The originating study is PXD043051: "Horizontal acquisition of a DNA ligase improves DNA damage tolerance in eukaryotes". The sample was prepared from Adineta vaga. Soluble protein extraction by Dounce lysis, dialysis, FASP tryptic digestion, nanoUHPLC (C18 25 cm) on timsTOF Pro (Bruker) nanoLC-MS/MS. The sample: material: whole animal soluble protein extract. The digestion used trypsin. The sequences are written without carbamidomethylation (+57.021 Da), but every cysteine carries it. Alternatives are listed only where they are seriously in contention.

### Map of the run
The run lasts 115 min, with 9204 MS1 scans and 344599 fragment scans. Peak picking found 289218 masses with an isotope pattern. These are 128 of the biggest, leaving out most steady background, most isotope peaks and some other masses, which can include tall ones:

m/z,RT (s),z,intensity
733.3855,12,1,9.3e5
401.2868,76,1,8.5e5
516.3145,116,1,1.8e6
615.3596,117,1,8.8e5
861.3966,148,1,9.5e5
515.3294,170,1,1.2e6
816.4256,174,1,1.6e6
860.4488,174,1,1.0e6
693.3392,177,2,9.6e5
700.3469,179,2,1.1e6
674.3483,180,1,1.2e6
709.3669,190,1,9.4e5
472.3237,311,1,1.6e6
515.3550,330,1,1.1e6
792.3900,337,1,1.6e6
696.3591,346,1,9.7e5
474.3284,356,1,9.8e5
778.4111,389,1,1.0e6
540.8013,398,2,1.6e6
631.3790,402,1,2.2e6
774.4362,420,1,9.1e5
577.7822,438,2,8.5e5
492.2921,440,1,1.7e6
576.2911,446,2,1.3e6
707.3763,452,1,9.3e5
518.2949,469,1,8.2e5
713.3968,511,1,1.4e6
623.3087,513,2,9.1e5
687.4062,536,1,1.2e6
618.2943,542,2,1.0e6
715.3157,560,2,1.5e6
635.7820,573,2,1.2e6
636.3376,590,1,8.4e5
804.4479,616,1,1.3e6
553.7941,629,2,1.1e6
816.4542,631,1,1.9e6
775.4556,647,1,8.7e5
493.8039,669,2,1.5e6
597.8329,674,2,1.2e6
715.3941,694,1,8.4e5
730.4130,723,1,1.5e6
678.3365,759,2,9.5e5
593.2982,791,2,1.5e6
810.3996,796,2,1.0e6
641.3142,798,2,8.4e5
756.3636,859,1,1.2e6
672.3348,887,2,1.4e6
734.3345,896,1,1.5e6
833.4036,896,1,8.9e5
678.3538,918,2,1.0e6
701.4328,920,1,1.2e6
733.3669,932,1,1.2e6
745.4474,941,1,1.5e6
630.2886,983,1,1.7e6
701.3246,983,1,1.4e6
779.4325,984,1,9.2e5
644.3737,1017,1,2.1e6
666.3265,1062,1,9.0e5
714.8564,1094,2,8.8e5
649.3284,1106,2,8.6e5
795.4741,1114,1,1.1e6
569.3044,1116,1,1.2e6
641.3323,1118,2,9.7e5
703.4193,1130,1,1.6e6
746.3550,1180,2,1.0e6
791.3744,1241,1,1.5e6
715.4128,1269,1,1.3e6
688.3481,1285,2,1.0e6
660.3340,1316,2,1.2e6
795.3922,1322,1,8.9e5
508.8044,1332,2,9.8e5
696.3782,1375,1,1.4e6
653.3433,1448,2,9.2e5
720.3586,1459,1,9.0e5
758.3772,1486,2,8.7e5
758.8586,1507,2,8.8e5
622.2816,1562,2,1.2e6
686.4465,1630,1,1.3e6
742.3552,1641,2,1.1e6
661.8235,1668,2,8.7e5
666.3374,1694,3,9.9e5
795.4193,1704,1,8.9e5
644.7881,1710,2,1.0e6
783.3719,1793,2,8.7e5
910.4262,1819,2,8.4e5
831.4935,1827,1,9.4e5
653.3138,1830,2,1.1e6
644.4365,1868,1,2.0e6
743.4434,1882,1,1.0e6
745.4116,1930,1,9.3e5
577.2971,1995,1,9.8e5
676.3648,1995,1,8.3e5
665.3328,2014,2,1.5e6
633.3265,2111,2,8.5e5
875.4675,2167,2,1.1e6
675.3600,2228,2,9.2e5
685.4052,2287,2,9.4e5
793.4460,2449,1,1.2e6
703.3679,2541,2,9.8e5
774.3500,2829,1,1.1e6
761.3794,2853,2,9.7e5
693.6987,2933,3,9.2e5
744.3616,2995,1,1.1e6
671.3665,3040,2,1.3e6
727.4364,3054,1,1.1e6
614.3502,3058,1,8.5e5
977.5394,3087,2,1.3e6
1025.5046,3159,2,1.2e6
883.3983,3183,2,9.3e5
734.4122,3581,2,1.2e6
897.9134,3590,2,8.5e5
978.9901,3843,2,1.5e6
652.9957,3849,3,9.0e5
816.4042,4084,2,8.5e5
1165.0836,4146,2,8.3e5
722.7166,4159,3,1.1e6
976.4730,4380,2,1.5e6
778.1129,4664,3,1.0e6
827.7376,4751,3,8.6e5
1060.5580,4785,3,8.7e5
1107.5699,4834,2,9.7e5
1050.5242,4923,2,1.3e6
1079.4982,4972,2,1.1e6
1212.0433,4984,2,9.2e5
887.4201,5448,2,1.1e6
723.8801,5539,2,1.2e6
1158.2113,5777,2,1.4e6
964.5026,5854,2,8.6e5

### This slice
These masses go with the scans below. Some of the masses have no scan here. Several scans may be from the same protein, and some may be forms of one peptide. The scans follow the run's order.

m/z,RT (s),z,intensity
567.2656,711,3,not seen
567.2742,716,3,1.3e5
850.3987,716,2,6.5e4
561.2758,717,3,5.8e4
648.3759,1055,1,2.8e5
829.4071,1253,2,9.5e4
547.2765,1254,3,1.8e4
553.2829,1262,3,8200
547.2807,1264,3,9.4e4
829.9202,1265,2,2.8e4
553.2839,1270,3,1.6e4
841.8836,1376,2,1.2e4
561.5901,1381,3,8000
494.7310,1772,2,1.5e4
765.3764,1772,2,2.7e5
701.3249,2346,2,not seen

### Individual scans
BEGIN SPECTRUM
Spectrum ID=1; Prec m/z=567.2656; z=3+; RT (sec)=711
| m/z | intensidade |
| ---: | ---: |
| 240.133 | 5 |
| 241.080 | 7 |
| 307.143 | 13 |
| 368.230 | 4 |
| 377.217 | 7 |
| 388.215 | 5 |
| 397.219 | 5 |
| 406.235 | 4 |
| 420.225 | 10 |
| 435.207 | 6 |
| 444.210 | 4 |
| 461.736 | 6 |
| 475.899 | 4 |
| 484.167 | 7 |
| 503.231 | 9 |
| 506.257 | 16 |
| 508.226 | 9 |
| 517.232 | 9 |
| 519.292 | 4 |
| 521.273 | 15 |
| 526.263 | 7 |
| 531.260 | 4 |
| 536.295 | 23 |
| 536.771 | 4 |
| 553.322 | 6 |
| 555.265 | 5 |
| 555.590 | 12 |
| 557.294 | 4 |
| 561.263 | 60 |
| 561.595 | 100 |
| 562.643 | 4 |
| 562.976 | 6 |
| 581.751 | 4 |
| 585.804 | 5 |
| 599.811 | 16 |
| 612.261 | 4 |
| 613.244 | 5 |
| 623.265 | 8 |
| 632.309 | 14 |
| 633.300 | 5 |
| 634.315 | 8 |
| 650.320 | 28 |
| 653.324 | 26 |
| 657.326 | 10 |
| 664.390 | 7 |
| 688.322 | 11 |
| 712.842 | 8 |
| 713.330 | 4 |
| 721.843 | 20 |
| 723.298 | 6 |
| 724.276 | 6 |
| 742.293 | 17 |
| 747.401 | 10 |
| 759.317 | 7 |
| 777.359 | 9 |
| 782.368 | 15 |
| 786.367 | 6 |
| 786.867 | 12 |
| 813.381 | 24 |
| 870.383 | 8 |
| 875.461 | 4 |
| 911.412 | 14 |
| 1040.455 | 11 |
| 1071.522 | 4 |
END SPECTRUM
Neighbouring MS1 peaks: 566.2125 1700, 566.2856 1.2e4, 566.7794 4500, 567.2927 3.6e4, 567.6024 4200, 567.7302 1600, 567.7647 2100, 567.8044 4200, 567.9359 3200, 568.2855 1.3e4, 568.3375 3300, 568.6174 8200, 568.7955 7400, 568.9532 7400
Leading candidate: QEEDKEKYETLCK
P(correct): 99%
Competing matches: none close
From: Hsp82 (B3G3X7, Adineta vaga)
Fragment matches: 561.60 (precursor-NH3+++), 561.26 (precursor-H2O+++), 650.32 (y5), 813.38 (y6), 721.84 (y11++), 742.29 (b6-NH3), 599.81 (y9++), 521.27 (y4), 632.31 (y5-H2O), 307.14 (y2), 688.32 (b11-H2O++), 657.33 (y10++), 420.23 (y3), 777.36 (y12-H2O++), 517.23 (b8-NH3++), 870.38 (b7-NH3), 712.84 (y11-H2O++), 484.17 (b4-H2O), 759.32 (b6), 241.08 (b2-NH3), 786.37 (y12++), 435.21 (b7-H2O++), 613.24 (b5-NH3), 713.33 (y11-NH3++), 581.75 (b9-NH3++), 612.26 (b5-H2O), 444.21 (b7++)

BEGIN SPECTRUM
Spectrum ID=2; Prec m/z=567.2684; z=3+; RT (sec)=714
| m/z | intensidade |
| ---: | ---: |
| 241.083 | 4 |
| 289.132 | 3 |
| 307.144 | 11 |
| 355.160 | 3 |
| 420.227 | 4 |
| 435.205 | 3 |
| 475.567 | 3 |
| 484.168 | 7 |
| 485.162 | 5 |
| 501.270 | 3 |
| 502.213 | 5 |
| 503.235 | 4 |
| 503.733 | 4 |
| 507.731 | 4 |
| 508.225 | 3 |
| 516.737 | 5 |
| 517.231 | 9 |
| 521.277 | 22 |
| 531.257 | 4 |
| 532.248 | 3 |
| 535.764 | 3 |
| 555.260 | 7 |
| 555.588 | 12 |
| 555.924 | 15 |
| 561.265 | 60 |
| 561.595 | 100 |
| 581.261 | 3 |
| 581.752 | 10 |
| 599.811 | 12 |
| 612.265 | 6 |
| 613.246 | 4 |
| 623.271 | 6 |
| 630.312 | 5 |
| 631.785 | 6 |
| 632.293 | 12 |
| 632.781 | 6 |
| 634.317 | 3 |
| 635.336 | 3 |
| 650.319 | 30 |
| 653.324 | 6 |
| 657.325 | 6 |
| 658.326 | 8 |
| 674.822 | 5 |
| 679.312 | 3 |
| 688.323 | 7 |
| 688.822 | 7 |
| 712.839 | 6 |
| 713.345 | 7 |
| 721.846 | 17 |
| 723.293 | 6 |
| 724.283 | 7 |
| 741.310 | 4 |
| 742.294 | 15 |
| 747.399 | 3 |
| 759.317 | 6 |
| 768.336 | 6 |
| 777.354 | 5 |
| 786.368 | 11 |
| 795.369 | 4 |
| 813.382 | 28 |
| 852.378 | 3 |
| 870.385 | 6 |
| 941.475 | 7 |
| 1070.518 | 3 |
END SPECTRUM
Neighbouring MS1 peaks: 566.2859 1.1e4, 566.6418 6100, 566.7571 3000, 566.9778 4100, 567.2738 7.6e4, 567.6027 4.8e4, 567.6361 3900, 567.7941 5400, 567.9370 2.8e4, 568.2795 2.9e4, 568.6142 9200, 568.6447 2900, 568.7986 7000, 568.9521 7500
The same precursor as scan 1 and at about the same time. Shared peaks include that scan's y3, y4, y5, y6, y9++, y10++, y11++ and y12++.
Leading candidate: QEEDKEKYETLCK
P(correct): 99%
Competing matches: none close
From: Hsp82 (B3G3X7, Adineta vaga)
Fragment matches: 561.60 (precursor-NH3+++), 561.27 (precursor-H2O+++), 650.32 (y5), 813.38 (y6), 521.28 (y4), 721.85 (y11++), 742.29 (b6-NH3), 599.81 (y9++), 307.14 (y2), 786.37 (y12++), 581.75 (b9-NH3++), 517.23 (b8-NH3++), 713.35 (y11-H2O++ isotope), 941.48 (y7), 688.82 (b11-NH3++), 484.17 (b4-H2O), 688.32 (b11-H2O++), 870.39 (b7-NH3), 712.84 (y11-H2O++), 612.27 (b5-H2O), 657.33 (y10++), 768.34 (b12-H2O++), 759.32 (b6), 631.79 (b10-H2O++), 502.21 (internal EEDK), 516.74 (b8-H2O++), 420.23 (y3), 613.25 (b5-NH3), 795.37 (y6-H2O), 741.31 (b6-H2O), 241.08 (b2-NH3), 501.27 (internal DKEK), 1070.52 (y8), 289.13 (y2-H2O), 435.21 (b7-H2O++), 581.26 (b9-H2O++), 535.76 (y8++)

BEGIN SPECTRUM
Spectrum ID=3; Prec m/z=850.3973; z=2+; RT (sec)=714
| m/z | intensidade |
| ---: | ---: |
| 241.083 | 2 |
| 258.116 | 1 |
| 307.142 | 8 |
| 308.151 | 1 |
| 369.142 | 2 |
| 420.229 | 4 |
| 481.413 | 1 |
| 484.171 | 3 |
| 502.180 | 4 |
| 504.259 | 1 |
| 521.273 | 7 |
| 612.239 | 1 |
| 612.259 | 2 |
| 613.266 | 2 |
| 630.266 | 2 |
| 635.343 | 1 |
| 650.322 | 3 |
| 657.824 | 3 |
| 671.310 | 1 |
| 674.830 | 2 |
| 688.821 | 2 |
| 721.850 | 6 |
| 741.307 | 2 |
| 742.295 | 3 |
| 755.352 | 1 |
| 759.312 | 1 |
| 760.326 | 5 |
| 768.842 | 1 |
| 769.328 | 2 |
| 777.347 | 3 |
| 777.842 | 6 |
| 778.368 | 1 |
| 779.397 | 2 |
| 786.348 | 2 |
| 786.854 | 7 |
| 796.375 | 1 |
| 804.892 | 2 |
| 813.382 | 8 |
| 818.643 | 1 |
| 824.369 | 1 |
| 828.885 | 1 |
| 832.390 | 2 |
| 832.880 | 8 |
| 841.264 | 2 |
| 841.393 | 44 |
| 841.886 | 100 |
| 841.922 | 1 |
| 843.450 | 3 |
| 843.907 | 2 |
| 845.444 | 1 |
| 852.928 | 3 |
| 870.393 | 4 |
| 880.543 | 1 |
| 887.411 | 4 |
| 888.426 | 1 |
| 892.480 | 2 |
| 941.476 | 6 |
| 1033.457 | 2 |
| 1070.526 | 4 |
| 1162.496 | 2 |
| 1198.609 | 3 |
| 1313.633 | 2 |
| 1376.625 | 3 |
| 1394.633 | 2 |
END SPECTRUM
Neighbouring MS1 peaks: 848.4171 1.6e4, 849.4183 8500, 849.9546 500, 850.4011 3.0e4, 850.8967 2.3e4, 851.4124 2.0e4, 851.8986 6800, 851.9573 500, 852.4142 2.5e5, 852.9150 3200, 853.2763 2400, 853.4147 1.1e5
Same neutral mass as scan 2, in a different charge state and at about the same time. The peaks in common include scan 2's y2, y3, y4, y5, y6, y7, y8 and y11++.
Leading candidate: QEEDKEKYETLCK
P(correct): 99%
Competing matches: none close
From: Hsp82 (B3G3X7, Adineta vaga)
Fragment matches: 841.89 (precursor-NH3++), 841.39 (precursor-H2O++), 307.14 (y2), 813.38 (y6), 521.27 (y4), 777.84 (y12-NH3++), 721.85 (y11++), 941.48 (y7), 502.18 (b4), 420.23 (y3), 1070.53 (y8), 870.39 (b7-NH3), 887.41 (b7), 484.17 (b4-H2O), 1198.61 (y9), 777.35 (b12++), 650.32 (y5), 742.30 (b6-NH3), 1376.63 (b11-NH3), 369.14 (b3-H2O), 630.27 (b5), 741.31 (b6-H2O), 688.82 (b11-NH3++), 241.08 (b2-NH3), 1162.50 (b9-NH3), 612.26 (b5-H2O), 1313.63 (y10), 1033.46 (b8-NH3), 759.31 (b6), 768.84 (b12-NH3++)

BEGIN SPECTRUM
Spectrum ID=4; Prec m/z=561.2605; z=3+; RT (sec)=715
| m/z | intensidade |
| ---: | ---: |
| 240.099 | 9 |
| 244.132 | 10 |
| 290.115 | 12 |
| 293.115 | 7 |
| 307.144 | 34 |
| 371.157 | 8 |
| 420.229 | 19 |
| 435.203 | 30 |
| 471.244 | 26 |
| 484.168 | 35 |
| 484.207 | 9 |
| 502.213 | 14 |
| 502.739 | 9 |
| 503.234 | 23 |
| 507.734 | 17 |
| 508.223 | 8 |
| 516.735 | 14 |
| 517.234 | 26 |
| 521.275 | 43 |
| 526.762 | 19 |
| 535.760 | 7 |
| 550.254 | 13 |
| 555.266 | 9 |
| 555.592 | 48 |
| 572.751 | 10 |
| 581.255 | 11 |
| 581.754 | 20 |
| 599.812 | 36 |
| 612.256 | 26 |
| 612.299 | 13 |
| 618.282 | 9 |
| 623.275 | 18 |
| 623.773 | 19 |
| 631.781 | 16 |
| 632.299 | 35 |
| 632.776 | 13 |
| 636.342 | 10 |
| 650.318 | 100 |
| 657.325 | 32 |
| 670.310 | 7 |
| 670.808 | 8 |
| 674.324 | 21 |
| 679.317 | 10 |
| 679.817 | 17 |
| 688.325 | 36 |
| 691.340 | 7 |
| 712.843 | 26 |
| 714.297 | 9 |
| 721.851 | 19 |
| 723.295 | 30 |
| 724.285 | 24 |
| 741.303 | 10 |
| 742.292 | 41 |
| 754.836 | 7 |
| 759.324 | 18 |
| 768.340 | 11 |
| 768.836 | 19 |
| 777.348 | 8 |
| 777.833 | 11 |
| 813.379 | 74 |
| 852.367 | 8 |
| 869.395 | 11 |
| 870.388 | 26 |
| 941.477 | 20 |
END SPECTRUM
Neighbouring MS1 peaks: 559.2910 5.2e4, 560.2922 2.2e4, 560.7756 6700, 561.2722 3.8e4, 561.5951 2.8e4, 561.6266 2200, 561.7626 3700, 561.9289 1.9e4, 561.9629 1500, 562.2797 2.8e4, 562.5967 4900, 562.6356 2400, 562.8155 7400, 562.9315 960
Compared with scan 1, the neutral mass is about 18.02 Da lighter. Shared peaks include scan 1's y2, y3, y4, y5, y6, y9++ and y10++. Shifted by that mass, divided by the ion's charge: that scan's b6 to 741.30, b7++ to 435.20, y11++ to 712.84.
Leading candidate: QEE[Dehydrated]DKEKYETLCK
P(correct): 55%
Competing matches: QE[Dehydrated]EDKEKYETLCK [25%]; QEED[Dehydrated]KEKYETLCK [5%]
From: Hsp82 (B3G3X7, Adineta vaga)
Fragment matches (best match): 650.32 (y5), 813.38 (y6), 555.59 (precursor-NH3+++), 521.28 (y4), 599.81 (y9++), 688.33 (b11++), 632.30 (y5-H2O), 484.17 (b4), 307.14 (y2), 657.33 (y10++), 723.30 (b6-H2O), 435.20 (b7++), 712.84 (y11++), 612.26 (b5), 471.24 (y7++), 724.29 (b6-NH3), 941.48 (y7), 623.77 (b10-NH3++ isotope), 526.76 (y8-H2O++), 420.23 (y3), 768.84 (b12++ isotope), 623.28 (b10-NH3++), 759.32 (b12-H2O++), 679.82 (b11-NH3++), 507.73 (b8-H2O++), 631.78 (b10++), 516.74 (b8++), 550.25 (internal EKYE), 290.12 (y2-NH3), 768.34 (b12++), 869.40 (b7), 581.26 (b9++), 679.32 (b11-H2O++), 572.75 (b9-NH3++), 741.30 (b6), 240.10 (b2-H2O), 484.21 (internal EE[Dehydrated]DK), 555.27 (precursor-H2O+++), 371.16 (b6++), 508.22 (b8-NH3++), 852.37 (b7-NH3), 293.12 (internal YE), 535.76 (y8++)

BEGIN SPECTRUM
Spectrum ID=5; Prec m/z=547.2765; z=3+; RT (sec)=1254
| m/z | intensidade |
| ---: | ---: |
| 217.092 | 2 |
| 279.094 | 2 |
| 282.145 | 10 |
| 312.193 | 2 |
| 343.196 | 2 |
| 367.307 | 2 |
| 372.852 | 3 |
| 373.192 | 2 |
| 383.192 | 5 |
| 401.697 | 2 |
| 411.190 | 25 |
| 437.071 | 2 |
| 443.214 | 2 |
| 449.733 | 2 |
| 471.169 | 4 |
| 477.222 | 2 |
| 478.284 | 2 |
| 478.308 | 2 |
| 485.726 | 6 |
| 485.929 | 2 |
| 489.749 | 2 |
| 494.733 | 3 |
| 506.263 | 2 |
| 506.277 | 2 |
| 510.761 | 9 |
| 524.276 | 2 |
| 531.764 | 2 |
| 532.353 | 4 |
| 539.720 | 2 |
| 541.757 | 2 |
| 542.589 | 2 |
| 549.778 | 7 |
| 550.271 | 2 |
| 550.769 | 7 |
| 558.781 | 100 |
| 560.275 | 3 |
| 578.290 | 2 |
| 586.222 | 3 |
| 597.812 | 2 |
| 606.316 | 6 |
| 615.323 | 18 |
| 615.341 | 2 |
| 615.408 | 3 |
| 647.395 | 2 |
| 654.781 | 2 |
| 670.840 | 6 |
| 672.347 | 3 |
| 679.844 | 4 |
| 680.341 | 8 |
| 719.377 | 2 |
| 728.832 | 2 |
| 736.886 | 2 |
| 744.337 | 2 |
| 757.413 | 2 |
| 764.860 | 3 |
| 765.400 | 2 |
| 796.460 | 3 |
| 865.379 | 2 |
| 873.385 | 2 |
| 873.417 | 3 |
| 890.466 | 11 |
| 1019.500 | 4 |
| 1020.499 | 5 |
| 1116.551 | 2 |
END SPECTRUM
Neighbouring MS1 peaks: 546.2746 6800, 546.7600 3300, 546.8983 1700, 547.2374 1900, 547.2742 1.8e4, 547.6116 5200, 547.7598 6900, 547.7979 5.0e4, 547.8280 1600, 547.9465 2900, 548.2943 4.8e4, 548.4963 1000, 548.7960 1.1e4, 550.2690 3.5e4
Leading candidate: [Glu->pyro-Glu]-EGLELPEDENEKKK
P(correct): 70%
Competing matches: another sequence or form [30%]
From: Hsp82 (B3G3X7, Adineta vaga), if the peptide is right
Fragment matches: 558.78 (y9++), 411.19 (b4), 615.32 (y10++), 890.47 (y7), 282.15 (b3), 549.78 (y9-H2O++), 606.32 (y10-H2O++), 670.84 (y11-H2O++), 383.19 (a4), 1020.50 (y8 isotope), 1019.50 (y8), 532.35 (y4), 471.17 (internal PEDE), 679.84 (y11++), 873.42 (y7-NH3), 1116.55 (y9), 506.26 (b5-H2O), 550.27 (y9-NH3++), 865.38 (b8), 524.28 (b5), 757.41 (y6-H2O)

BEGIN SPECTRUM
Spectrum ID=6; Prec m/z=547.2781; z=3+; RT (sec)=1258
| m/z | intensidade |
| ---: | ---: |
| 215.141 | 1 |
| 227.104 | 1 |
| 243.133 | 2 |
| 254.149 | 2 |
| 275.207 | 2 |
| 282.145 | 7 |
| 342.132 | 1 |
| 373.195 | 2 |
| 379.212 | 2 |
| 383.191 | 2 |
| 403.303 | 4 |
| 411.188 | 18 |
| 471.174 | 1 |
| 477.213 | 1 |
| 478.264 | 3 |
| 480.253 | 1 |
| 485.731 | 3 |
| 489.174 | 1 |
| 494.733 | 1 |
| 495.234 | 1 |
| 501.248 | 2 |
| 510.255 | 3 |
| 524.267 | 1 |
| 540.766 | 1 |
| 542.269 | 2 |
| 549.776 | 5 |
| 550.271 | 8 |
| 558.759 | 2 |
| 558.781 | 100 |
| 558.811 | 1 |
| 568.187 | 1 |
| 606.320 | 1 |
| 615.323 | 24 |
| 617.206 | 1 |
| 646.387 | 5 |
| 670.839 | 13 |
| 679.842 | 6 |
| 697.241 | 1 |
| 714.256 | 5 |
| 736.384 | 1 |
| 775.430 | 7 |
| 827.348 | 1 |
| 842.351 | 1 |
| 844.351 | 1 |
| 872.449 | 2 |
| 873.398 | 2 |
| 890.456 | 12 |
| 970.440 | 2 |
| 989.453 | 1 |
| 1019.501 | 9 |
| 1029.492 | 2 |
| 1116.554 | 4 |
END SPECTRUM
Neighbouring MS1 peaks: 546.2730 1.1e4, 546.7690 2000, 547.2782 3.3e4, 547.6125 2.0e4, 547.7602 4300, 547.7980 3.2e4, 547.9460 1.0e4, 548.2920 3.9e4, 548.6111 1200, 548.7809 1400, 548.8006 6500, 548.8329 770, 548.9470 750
Leading candidate: [Glu->pyro-Glu]-EGLELPEDENEKKK
P(correct): 75%
Competing matches: another sequence or form [25%]
From: Hsp82 (B3G3X7, Adineta vaga), if the peptide is right
Fragment matches: 558.78 (y9++), 615.32 (y10++), 411.19 (b4), 670.84 (y11-H2O++), 890.46 (y7), 1019.50 (y8), 550.27 (y9-NH3++), 775.43 (y6), 282.15 (b3), 679.84 (y11++), 549.78 (y9-H2O++), 714.26 (internal PEDENE), 646.39 (y5), 1116.55 (y9), 403.30 (y3), 510.26 (y8++), 254.15 (a3), 872.45 (y7-H2O), 243.13 (internal LE), 275.21 (y2), 501.25 (y8-H2O++), 383.19 (a4), 379.21 (y6-H2O++), 342.13 (internal PED), 215.14 (internal LE-CO), 524.27 (b5), 606.32 (y10-H2O++), 471.17 (internal PEDE), 227.10 (internal PE), 736.38 (y12++)

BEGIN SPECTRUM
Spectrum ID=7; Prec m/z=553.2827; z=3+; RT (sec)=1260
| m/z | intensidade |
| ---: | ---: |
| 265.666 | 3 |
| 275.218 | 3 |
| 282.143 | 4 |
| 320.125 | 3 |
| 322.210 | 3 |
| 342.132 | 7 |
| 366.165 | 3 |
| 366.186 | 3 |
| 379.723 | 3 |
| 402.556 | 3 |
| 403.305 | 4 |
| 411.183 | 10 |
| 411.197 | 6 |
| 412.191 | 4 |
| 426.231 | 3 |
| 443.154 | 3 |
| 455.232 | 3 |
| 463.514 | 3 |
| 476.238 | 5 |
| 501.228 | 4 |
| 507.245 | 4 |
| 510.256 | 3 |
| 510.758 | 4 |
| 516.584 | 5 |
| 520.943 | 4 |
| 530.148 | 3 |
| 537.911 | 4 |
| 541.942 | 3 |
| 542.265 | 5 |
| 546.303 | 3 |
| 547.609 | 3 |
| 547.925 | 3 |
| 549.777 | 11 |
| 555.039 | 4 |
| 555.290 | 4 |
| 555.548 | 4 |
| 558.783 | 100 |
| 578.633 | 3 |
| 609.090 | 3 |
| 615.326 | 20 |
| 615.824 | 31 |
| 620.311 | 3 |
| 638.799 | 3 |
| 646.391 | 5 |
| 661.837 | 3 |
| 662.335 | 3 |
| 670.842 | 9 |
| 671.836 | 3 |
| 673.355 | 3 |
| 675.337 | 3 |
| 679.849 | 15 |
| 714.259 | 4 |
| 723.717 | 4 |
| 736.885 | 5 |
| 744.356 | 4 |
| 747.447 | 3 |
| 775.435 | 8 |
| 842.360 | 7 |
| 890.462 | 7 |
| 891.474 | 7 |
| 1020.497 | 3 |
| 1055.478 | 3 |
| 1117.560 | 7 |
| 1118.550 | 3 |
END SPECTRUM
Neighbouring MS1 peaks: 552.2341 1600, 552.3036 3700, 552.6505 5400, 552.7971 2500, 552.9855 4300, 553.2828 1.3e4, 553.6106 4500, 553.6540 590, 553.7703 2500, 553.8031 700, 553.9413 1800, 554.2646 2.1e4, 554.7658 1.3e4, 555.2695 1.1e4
Leading candidate: EGLELPEDENEKKK
P(correct): 99%
Competing matches: none close
From: Hsp82 (B3G3X7, Adineta vaga)
Fragment matches: 558.78 (y9++), 615.33 (y10++), 679.85 (y11++), 549.78 (y9-H2O++), 670.84 (y11-H2O++), 775.44 (y6), 891.47 (y7 isotope), 342.13 (internal PED), 890.46 (y7), 646.39 (y5), 282.14 (b3-H2O), 403.31 (y3), 714.26 (internal PEDENE), 510.76 (y8++ isotope), 510.26 (y8++), 547.61 (precursor-NH3+++)

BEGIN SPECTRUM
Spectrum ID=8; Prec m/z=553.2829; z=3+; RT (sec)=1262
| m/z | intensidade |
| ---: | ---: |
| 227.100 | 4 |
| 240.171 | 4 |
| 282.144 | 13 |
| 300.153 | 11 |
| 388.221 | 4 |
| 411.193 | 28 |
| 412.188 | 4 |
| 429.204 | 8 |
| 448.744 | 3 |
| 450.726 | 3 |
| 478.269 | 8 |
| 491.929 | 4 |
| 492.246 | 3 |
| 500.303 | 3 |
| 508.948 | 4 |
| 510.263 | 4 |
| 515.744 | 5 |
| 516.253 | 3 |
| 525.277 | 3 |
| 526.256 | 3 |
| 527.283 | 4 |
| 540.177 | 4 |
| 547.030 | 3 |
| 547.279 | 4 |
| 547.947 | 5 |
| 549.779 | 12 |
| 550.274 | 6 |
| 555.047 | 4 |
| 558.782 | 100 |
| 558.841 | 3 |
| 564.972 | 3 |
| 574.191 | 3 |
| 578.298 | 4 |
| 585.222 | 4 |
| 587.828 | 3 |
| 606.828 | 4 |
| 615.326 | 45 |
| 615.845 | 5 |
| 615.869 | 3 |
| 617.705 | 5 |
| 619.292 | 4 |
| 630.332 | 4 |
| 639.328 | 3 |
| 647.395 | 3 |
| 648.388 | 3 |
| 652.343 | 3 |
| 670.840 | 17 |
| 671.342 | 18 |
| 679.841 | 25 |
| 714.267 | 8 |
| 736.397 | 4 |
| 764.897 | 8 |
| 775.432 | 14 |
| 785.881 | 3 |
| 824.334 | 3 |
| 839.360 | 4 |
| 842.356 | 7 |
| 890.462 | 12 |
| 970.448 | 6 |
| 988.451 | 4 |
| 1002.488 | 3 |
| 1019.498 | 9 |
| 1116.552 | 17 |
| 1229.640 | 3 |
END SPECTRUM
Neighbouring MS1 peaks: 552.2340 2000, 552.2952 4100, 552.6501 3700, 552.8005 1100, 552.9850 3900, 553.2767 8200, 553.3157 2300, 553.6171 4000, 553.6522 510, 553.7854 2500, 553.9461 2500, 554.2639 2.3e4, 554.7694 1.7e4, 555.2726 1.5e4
Same precursor as scan 7 and at about the same time. The peaks in common include that scan's y6, y7, y8++, y9++, y10++ and y11++.
Leading candidate: EGLELPEDENEKKK
P(correct): 99%
Competing matches: none close
From: Hsp82 (B3G3X7, Adineta vaga)
Fragment matches: 558.78 (y9++), 615.33 (y10++), 411.19 (b4-H2O), 679.84 (y11++), 671.34 (y11-NH3++), 1116.55 (y9), 670.84 (y11-H2O++), 775.43 (y6), 282.14 (b3-H2O), 890.46 (y7), 549.78 (y9-H2O++), 300.15 (b3), 1019.50 (y8), 764.90 (y13++), 429.20 (b4), 550.27 (y9-NH3++), 736.40 (y12++), 510.26 (y8++), 547.28 (precursor-H2O+++), 388.22 (y6++), 1002.49 (y8-NH3), 1229.64 (y10), 639.33 (b6)

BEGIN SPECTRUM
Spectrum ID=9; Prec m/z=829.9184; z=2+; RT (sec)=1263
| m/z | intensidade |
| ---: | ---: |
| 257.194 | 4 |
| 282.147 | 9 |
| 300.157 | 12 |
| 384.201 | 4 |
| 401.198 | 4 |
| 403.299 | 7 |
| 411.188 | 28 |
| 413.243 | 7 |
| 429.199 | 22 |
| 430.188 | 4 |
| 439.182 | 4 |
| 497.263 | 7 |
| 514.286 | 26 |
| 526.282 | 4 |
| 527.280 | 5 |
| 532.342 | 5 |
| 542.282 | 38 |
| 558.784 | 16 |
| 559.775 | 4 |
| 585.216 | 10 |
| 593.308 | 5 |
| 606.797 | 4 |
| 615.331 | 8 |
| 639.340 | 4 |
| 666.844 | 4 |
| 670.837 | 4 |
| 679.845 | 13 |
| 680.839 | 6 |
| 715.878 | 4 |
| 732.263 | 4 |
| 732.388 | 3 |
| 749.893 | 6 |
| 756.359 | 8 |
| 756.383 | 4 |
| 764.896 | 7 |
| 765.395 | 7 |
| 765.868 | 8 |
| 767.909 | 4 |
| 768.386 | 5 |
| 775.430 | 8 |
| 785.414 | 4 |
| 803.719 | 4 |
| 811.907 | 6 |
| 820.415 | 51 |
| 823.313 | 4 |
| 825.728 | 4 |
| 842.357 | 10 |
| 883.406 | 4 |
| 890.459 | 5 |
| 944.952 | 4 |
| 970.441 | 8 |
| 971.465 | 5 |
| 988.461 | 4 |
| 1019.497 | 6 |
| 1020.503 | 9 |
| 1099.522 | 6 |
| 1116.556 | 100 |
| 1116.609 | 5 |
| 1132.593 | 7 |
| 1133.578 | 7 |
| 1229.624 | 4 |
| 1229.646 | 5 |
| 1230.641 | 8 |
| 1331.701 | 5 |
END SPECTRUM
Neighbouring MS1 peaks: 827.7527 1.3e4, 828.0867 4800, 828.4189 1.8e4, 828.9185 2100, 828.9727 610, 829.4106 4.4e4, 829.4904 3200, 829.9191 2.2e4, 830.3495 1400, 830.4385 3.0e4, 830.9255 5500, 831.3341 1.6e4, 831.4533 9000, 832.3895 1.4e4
Leading candidate: EGLELPEDENEKKK at M+1
P(correct): 90%
Competing matches: none close
From: Hsp82 (B3G3X7, Adineta vaga)
Fragment matches: 1116.56 (y9), 820.42 (precursor-H2O++), 542.28 (b5), 411.19 (b4-H2O), 514.29 (a5), 429.20 (b4), 558.78 (y9++), 679.85 (y11++), 300.16 (b3), 585.22 (internal PEDEN), 282.15 (b3-H2O), 1020.50 (y8 isotope), 775.43 (y6), 615.33 (y10++), 756.36 (b13++), 1230.64 (y10 isotope), 765.40 (y13++ isotope), 764.90 (y13++), 403.30 (y3), 413.24 (internal GLEL), 1099.52 (y9-NH3), 1019.50 (y8), 1229.65 (y10), 890.46 (y7), 768.39 (b7), 532.34 (y4), 670.84 (y11-H2O++), 639.34 (b6), 883.41 (b8), 606.80 (y10-NH3++), 756.38 (y13-NH3++)

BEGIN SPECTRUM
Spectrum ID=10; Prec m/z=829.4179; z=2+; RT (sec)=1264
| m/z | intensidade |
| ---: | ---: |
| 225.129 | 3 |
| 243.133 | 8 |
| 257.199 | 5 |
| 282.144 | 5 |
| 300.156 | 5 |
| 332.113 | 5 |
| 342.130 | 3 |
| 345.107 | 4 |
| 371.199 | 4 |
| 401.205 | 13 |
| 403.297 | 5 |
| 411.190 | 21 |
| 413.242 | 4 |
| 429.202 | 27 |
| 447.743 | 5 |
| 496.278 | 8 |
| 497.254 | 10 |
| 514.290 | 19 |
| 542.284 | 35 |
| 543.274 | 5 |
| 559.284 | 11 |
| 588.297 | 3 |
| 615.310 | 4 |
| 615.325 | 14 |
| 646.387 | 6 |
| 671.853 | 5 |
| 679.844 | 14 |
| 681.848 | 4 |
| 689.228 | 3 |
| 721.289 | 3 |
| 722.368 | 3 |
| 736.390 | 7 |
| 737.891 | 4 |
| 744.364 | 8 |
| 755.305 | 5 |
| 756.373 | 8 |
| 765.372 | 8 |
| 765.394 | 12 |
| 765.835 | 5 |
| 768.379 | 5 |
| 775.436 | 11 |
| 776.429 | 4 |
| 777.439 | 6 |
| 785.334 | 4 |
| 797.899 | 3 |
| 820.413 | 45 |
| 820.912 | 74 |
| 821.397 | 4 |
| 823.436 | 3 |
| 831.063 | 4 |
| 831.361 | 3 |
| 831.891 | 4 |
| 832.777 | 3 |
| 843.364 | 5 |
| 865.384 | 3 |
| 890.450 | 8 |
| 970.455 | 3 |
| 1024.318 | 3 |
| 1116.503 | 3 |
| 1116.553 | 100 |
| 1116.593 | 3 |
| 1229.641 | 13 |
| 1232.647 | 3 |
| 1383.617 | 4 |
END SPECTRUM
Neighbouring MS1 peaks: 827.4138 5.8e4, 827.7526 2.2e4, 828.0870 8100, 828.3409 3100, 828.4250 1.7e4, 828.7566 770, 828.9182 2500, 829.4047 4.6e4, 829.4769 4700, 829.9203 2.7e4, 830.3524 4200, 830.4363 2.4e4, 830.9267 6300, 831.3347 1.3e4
Same neutral mass as scan 7, at another charge and at about the same time. Recurring here: scan 7's y3, y5, y6, y7, y10++ and y11++.
Leading candidate: EGLELPEDENEKKK
P(correct): 99%
Competing matches: none close
From: Hsp82 (B3G3X7, Adineta vaga)
Fragment matches: 1116.55 (y9), 820.91 (precursor-NH3++), 820.41 (precursor-H2O++), 542.28 (b5), 429.20 (b4), 411.19 (b4-H2O), 514.29 (a5), 679.84 (y11++), 615.33 (y10++), 1229.64 (y10), 401.21 (a4), 775.44 (y6), 756.37 (b13++), 243.13 (internal LE), 890.45 (y7), 736.39 (y12++), 646.39 (y5), 403.30 (y3), 257.20 (y2-H2O), 282.14 (b3-H2O), 768.38 (b7), 300.16 (b3), 413.24 (internal GLEL), 1383.62 (b12), 342.13 (internal PED), 865.38 (b8-H2O)

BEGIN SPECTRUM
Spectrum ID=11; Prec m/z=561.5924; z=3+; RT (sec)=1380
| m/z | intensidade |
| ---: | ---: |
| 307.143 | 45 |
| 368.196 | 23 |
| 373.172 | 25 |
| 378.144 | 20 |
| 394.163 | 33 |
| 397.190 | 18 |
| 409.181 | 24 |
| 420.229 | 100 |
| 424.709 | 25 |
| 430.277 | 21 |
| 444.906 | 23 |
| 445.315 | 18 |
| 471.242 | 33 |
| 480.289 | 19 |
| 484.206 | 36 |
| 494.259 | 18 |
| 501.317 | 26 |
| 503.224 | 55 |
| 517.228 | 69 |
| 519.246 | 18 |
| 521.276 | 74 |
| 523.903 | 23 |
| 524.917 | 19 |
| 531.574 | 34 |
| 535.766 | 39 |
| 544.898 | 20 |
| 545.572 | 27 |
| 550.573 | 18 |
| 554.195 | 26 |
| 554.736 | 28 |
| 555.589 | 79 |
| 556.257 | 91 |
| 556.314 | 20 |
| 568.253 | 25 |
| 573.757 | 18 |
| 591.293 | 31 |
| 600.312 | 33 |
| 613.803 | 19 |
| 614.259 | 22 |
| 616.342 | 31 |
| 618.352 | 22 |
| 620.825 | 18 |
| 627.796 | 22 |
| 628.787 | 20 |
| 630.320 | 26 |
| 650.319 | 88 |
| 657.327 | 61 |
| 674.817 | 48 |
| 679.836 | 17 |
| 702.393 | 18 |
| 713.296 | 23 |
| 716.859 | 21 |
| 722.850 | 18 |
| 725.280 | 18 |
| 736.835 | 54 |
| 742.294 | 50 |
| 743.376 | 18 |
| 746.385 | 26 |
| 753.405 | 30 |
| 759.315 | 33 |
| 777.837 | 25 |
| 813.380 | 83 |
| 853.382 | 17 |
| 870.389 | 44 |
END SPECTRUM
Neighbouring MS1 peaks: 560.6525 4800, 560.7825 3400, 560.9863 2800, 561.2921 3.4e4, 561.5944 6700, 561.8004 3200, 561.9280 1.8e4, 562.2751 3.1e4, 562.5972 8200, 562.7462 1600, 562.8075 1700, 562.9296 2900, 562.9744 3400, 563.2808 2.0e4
Against scan 1, this peptide measures about 17.02 Da lighter. The peaks in common include scan 1's y2, y3, y4, y5, y6 and y10++. Moved by the same mass: scan 1's b6 to 742.29.
Leading candidate: [Gln->pyro-Glu]-QEEDKEKYETLCK
P(correct): 99%
Competing matches: none close
From: Hsp82 (B3G3X7, Adineta vaga)
Fragment matches: 420.23 (y3), 650.32 (y5), 813.38 (y6), 555.59 (precursor-H2O+++), 521.28 (y4), 517.23 (b8++), 657.33 (y10++), 742.29 (b6), 307.14 (y2), 870.39 (b7), 535.77 (y8++), 394.16 (internal YET), 471.24 (y7++), 591.29 (y9-NH3++), 373.17 (internal EDK)
Probably co-isolated: NPNNCVTMHDAGVVR, charge 3, m/z 561.93; its peaks: 430.28 (y4), 501.32 (y5), 616.34 (y6), 753.41 (y7)

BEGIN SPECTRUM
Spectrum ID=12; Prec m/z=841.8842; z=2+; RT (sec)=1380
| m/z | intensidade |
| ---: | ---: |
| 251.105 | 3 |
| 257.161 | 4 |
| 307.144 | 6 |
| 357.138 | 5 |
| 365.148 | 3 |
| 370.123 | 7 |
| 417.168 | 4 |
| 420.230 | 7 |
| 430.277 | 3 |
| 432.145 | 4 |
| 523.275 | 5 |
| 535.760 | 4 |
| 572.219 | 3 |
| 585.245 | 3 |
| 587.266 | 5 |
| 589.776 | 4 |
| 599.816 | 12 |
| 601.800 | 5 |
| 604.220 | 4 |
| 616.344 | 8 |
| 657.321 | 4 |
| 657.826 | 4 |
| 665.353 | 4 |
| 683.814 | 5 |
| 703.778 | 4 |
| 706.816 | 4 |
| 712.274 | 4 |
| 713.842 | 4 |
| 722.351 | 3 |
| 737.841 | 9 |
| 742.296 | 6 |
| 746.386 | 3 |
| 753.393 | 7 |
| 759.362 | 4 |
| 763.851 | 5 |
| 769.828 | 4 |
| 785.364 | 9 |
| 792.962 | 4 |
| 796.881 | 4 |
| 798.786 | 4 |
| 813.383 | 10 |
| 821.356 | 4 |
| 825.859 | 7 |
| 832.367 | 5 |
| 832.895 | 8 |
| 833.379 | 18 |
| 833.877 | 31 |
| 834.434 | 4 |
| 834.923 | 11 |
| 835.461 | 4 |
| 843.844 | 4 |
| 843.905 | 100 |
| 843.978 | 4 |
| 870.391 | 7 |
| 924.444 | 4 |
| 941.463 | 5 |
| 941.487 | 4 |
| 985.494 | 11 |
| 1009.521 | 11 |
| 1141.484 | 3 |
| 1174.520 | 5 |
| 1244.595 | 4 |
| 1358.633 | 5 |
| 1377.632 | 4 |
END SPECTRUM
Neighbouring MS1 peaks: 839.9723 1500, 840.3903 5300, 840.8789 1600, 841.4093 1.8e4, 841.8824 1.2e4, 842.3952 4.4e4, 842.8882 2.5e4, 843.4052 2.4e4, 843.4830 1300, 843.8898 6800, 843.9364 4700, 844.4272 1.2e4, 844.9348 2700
The same neutral mass as scan 11, at another charge and at about the same time. The peaks in common include that scan's b6, b7, y2, y3, y6, y8++ and y10++.
Leading candidate: [Gln->pyro-Glu]-QEEDKEKYETLCK
P(correct): 99%
Competing matches: none close
From: Hsp82 (B3G3X7, Adineta vaga)
Fragment matches: 833.88 (precursor-NH3++ isotope), 833.38 (precursor-NH3++), 599.82 (y9++), 813.38 (y6), 870.39 (b7), 370.12 (b3), 420.23 (y3), 307.14 (y2), 742.30 (b6), 1358.63 (b11-H2O), 657.83 (y10++ isotope), 657.32 (y10++), 941.49 (y7), 924.44 (y7-NH3), 535.76 (y8++)
Probably co-isolated: NPNNCVTMHDAGVVR, charge 2, m/z 842.39; its peaks: 430.28 (y4), 616.34 (y6), 985.49 (y9), 1244.60 (y11)

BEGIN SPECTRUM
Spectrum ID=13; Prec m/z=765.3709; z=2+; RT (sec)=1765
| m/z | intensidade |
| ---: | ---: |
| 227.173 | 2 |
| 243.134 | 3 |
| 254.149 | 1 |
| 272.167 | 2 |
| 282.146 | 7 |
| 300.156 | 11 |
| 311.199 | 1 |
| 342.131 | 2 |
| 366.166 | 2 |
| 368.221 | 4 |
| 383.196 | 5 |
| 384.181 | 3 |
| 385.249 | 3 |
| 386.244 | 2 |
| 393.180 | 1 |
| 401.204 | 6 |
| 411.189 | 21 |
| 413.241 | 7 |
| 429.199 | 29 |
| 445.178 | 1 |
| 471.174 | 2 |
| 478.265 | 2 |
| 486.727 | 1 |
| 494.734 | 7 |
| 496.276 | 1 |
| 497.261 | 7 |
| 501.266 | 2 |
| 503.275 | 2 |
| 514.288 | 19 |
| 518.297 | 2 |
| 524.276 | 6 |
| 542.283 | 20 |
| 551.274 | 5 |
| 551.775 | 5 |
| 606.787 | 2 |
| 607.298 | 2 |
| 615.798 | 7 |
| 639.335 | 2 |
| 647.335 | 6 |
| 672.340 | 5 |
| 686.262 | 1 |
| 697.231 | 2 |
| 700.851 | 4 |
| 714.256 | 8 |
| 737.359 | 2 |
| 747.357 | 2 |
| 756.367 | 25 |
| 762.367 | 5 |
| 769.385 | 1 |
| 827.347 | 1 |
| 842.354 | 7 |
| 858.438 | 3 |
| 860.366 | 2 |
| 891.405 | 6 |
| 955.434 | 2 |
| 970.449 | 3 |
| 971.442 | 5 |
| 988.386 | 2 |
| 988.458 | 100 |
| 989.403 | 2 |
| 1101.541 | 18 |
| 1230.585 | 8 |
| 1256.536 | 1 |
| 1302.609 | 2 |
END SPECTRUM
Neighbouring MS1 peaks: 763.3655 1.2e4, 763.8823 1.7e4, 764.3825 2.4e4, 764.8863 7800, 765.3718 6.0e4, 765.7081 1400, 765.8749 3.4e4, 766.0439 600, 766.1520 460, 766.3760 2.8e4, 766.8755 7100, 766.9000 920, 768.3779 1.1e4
Compared with scan 10, the neutral mass is about 128.09 Da lighter. Shared peaks include scan 10's b3, b4 and b5. Moved by the same mass: scan 10's y5 to 518.30 (y4 here), y6 to 647.34 (y5 here), y7 to 762.37 (y6 here), y9 to 988.46 (y8 here), y10 to 1101.54 (y9 here).
Leading candidate: EGLELPEDENEKK
P(correct): 99%
Competing matches: none close
From: Hsp82 (B3G3X7, Adineta vaga)
Fragment matches: 988.46 (y8), 429.20 (b4), 756.37 (precursor-H2O++), 411.19 (b4-H2O), 542.28 (b5), 514.29 (a5), 1101.54 (y9), 300.16 (b3), 1230.59 (y10), 714.26 (internal PEDENE), 494.73 (y8++), 615.80 (y10++), 413.24 (internal GLEL), 282.15 (b3-H2O), 524.28 (b5-H2O), 647.34 (y5), 401.20 (a4), 891.41 (y7), 672.34 (y11++), 551.78 (y9++ isotope), 762.37 (y6), 971.44 (y8-NH3), 551.27 (y9++), 700.85 (y12++), 243.13 (internal LE), 970.45 (y8-H2O), 606.79 (y10-H2O++), 518.30 (y4), 342.13 (internal PED), 471.17 (internal PEDE), 501.27 (y4-NH3), 639.34 (b6), 386.24 (y3-H2O)

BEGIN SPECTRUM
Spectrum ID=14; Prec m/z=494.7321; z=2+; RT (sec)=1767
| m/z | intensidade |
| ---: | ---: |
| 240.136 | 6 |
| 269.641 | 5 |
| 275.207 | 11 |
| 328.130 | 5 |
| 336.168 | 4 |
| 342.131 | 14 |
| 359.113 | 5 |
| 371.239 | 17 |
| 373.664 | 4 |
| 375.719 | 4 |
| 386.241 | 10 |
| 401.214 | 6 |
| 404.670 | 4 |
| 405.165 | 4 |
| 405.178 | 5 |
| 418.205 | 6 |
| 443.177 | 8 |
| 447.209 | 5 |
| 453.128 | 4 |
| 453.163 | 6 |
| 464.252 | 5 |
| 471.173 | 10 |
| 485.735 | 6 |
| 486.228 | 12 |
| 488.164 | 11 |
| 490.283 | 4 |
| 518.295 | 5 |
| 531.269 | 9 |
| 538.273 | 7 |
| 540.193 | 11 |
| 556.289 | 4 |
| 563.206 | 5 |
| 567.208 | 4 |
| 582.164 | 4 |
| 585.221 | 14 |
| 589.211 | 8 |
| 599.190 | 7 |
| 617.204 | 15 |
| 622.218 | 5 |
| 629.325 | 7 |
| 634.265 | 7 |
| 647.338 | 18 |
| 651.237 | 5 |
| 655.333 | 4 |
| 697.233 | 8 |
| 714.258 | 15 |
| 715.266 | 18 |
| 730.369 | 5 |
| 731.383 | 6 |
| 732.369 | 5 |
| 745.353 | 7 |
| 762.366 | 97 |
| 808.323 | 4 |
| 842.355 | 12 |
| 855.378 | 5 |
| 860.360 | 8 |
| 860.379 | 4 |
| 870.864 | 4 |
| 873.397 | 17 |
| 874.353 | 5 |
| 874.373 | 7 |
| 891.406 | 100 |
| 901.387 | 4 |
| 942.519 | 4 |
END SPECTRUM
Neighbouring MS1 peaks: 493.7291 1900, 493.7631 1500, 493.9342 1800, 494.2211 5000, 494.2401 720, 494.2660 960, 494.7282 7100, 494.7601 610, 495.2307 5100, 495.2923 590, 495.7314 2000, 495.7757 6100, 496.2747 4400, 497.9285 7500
Against scan 13, this peptide measures about 541.28 Da lighter. The two peak together, so the shorter may have broken off the longer in the ion source. The peaks in common include scan 13's y4, y5, y6 and y7.
Leading candidate: PEDENEKK
P(correct): 99%
Competing matches: none close
From: Hsp82 (B3G3X7, Adineta vaga)
Fragment matches: 891.41 (y7), 762.37 (y6), 647.34 (y5), 873.40 (y7-H2O), 714.26 (b6), 342.13 (b3), 585.22 (b5), 842.36 (b7), 488.16 (internal EDEN), 275.21 (y2), 471.17 (b4), 386.24 (y3-H2O), 443.18 (a4), 697.23 (b6-NH3), 629.33 (y5-H2O), 874.37 (y7-NH3), 453.16 (b4-H2O), 518.30 (y4), 567.21 (b5-H2O)

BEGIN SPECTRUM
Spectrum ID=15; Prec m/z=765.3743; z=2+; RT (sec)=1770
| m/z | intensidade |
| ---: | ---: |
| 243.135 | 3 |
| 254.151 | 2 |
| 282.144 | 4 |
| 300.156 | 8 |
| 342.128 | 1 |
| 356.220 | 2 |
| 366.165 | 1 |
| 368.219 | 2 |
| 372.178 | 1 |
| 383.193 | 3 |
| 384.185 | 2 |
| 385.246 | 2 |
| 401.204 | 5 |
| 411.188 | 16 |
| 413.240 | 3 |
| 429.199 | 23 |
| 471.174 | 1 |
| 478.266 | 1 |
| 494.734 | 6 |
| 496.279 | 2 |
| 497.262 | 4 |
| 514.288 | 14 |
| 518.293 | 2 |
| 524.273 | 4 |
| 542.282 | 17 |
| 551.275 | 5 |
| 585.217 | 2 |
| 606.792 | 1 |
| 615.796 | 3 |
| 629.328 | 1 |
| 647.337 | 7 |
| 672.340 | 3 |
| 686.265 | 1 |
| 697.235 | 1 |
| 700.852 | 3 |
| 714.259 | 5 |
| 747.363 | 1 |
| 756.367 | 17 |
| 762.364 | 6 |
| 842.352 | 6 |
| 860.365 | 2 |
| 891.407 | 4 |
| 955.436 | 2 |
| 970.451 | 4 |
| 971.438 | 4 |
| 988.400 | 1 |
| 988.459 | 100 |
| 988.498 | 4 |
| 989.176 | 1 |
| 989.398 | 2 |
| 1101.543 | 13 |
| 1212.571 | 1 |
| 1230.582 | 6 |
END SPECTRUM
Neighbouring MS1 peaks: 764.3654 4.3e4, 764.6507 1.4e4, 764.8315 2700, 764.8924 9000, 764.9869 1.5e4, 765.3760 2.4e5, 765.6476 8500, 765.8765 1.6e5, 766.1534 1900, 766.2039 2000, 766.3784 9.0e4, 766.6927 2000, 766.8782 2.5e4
Same precursor as scan 13 and at about the same time. Shared peaks include that scan's y8, y8++, y9, y9++, y10, y10++, y11++ and y12++.
Leading candidate: EGLELPEDENEKK
P(correct): 99%
Competing matches: none close
From: Hsp82 (B3G3X7, Adineta vaga)
Fragment matches: 988.46 (y8), 429.20 (b4), 756.37 (precursor-H2O++), 542.28 (b5), 411.19 (b4-H2O), 514.29 (a5), 1101.54 (y9), 300.16 (b3), 647.34 (y5), 494.73 (y8++), 762.36 (y6), 1230.58 (y10), 401.20 (a4), 714.26 (internal PEDENE), 551.28 (y9++), 891.41 (y7), 282.14 (b3-H2O), 524.27 (b5-H2O), 971.44 (y8-NH3), 970.45 (y8-H2O), 615.80 (y10++), 672.34 (y11++), 413.24 (internal GLEL), 243.14 (internal LE), 700.85 (y12++), 518.29 (y4), 356.22 (internal LEL), 585.22 (internal PEDEN), 471.17 (internal PEDE), 606.79 (y10-H2O++), 629.33 (y5-H2O), 1212.57 (y10-H2O), 342.13 (internal PED)

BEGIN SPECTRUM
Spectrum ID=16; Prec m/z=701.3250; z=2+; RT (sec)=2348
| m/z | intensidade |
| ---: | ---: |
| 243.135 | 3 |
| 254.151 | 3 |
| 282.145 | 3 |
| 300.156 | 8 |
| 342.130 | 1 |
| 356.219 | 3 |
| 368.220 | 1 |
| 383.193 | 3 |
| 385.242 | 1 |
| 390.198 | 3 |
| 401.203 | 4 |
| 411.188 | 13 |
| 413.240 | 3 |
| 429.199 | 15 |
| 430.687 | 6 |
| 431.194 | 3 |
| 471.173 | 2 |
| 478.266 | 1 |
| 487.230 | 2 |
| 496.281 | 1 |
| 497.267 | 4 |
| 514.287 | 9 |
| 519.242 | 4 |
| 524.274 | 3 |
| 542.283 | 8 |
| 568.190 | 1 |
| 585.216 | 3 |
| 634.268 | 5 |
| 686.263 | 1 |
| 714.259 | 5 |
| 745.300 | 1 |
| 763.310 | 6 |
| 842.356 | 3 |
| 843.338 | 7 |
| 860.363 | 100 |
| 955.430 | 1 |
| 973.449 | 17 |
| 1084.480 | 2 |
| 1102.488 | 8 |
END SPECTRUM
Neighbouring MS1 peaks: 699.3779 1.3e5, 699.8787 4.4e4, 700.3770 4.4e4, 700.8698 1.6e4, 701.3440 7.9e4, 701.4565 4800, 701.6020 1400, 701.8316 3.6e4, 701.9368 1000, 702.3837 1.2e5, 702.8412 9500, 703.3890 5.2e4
Relative to scan 13, this peptide measures about 128.09 Da lighter. Shared peaks include scan 13's b3, b4 and b5. Moved by the same mass: that scan's y4 to 390.20 (y3 here), y5 to 519.24 (y4 here), y6 to 634.27 (y5 here), y7 to 763.31 (y6 here), y8 to 860.36 (y7 here).
Leading candidate: EGLELPEDENEK
P(correct): 99%
Competing matches: none close
From: Hsp82 (B3G3X7, Adineta vaga)
Fragment matches: 860.36 (y7), 973.45 (y8), 429.20 (b4), 411.19 (b4-H2O), 514.29 (a5), 1102.49 (y9), 542.28 (b5), 300.16 (b3), 843.34 (y7-NH3), 763.31 (y6), 430.69 (y7++), 634.27 (y5), 714.26 (internal PEDENE), 401.20 (a4), 519.24 (y4), 243.14 (internal LE), 356.22 (internal LEL), 390.20 (y3), 282.15 (b3-H2O), 413.24 (internal GLEL), 524.27 (b5-H2O), 585.22 (internal PEDEN), 842.36 (y7-H2O), 1084.48 (y9-H2O), 487.23 (y8++), 471.17 (internal PEDE), 745.30 (y6-H2O), 955.43 (y8-H2O), 342.13 (internal PED)

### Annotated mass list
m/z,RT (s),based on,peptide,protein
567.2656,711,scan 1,QEEDKEKYETLCK,Hsp82 (B3G3X7)
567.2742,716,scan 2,QEEDKEKYETLCK,Hsp82 (B3G3X7)
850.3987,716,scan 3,QEEDKEKYETLCK,Hsp82 (B3G3X7)
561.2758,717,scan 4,QEE[Dehydrated]DKEKYETLCK (site uncertain),Hsp82 (B3G3X7)
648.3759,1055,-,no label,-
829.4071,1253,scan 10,EGLELPEDENEKKK,Hsp82 (B3G3X7)
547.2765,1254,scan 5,[Glu->pyro-Glu]-EGLELPEDENEKKK (uncertain),"Hsp82 (B3G3X7), if the peptide is right"
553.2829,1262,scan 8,EGLELPEDENEKKK,Hsp82 (B3G3X7)
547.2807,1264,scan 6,[Glu->pyro-Glu]-EGLELPEDENEKKK (uncertain),"Hsp82 (B3G3X7), if the peptide is right"
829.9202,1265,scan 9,EGLELPEDENEKKK at M+1,Hsp82 (B3G3X7)
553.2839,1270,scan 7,EGLELPEDENEKKK,Hsp82 (B3G3X7)
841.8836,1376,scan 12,[Gln->pyro-Glu]-QEEDKEKYETLCK,Hsp82 (B3G3X7)
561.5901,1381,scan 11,[Gln->pyro-Glu]-QEEDKEKYETLCK,Hsp82 (B3G3X7)
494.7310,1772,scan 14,PEDENEKK,Hsp82 (B3G3X7)
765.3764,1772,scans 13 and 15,EGLELPEDENEKK,Hsp82 (B3G3X7)
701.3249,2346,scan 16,EGLELPEDENEK,Hsp82 (B3G3X7)

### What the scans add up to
- Scans 1, 2, 3, 4, 7, 8, 9, 10, 11, 12, 13, 14, 15 and 16: 5 peptides of Hsp82 (B3G3X7, Adineta vaga). These scans cover residues 541-567 of its 734 residues. Scans 5 and 6 may belong here too.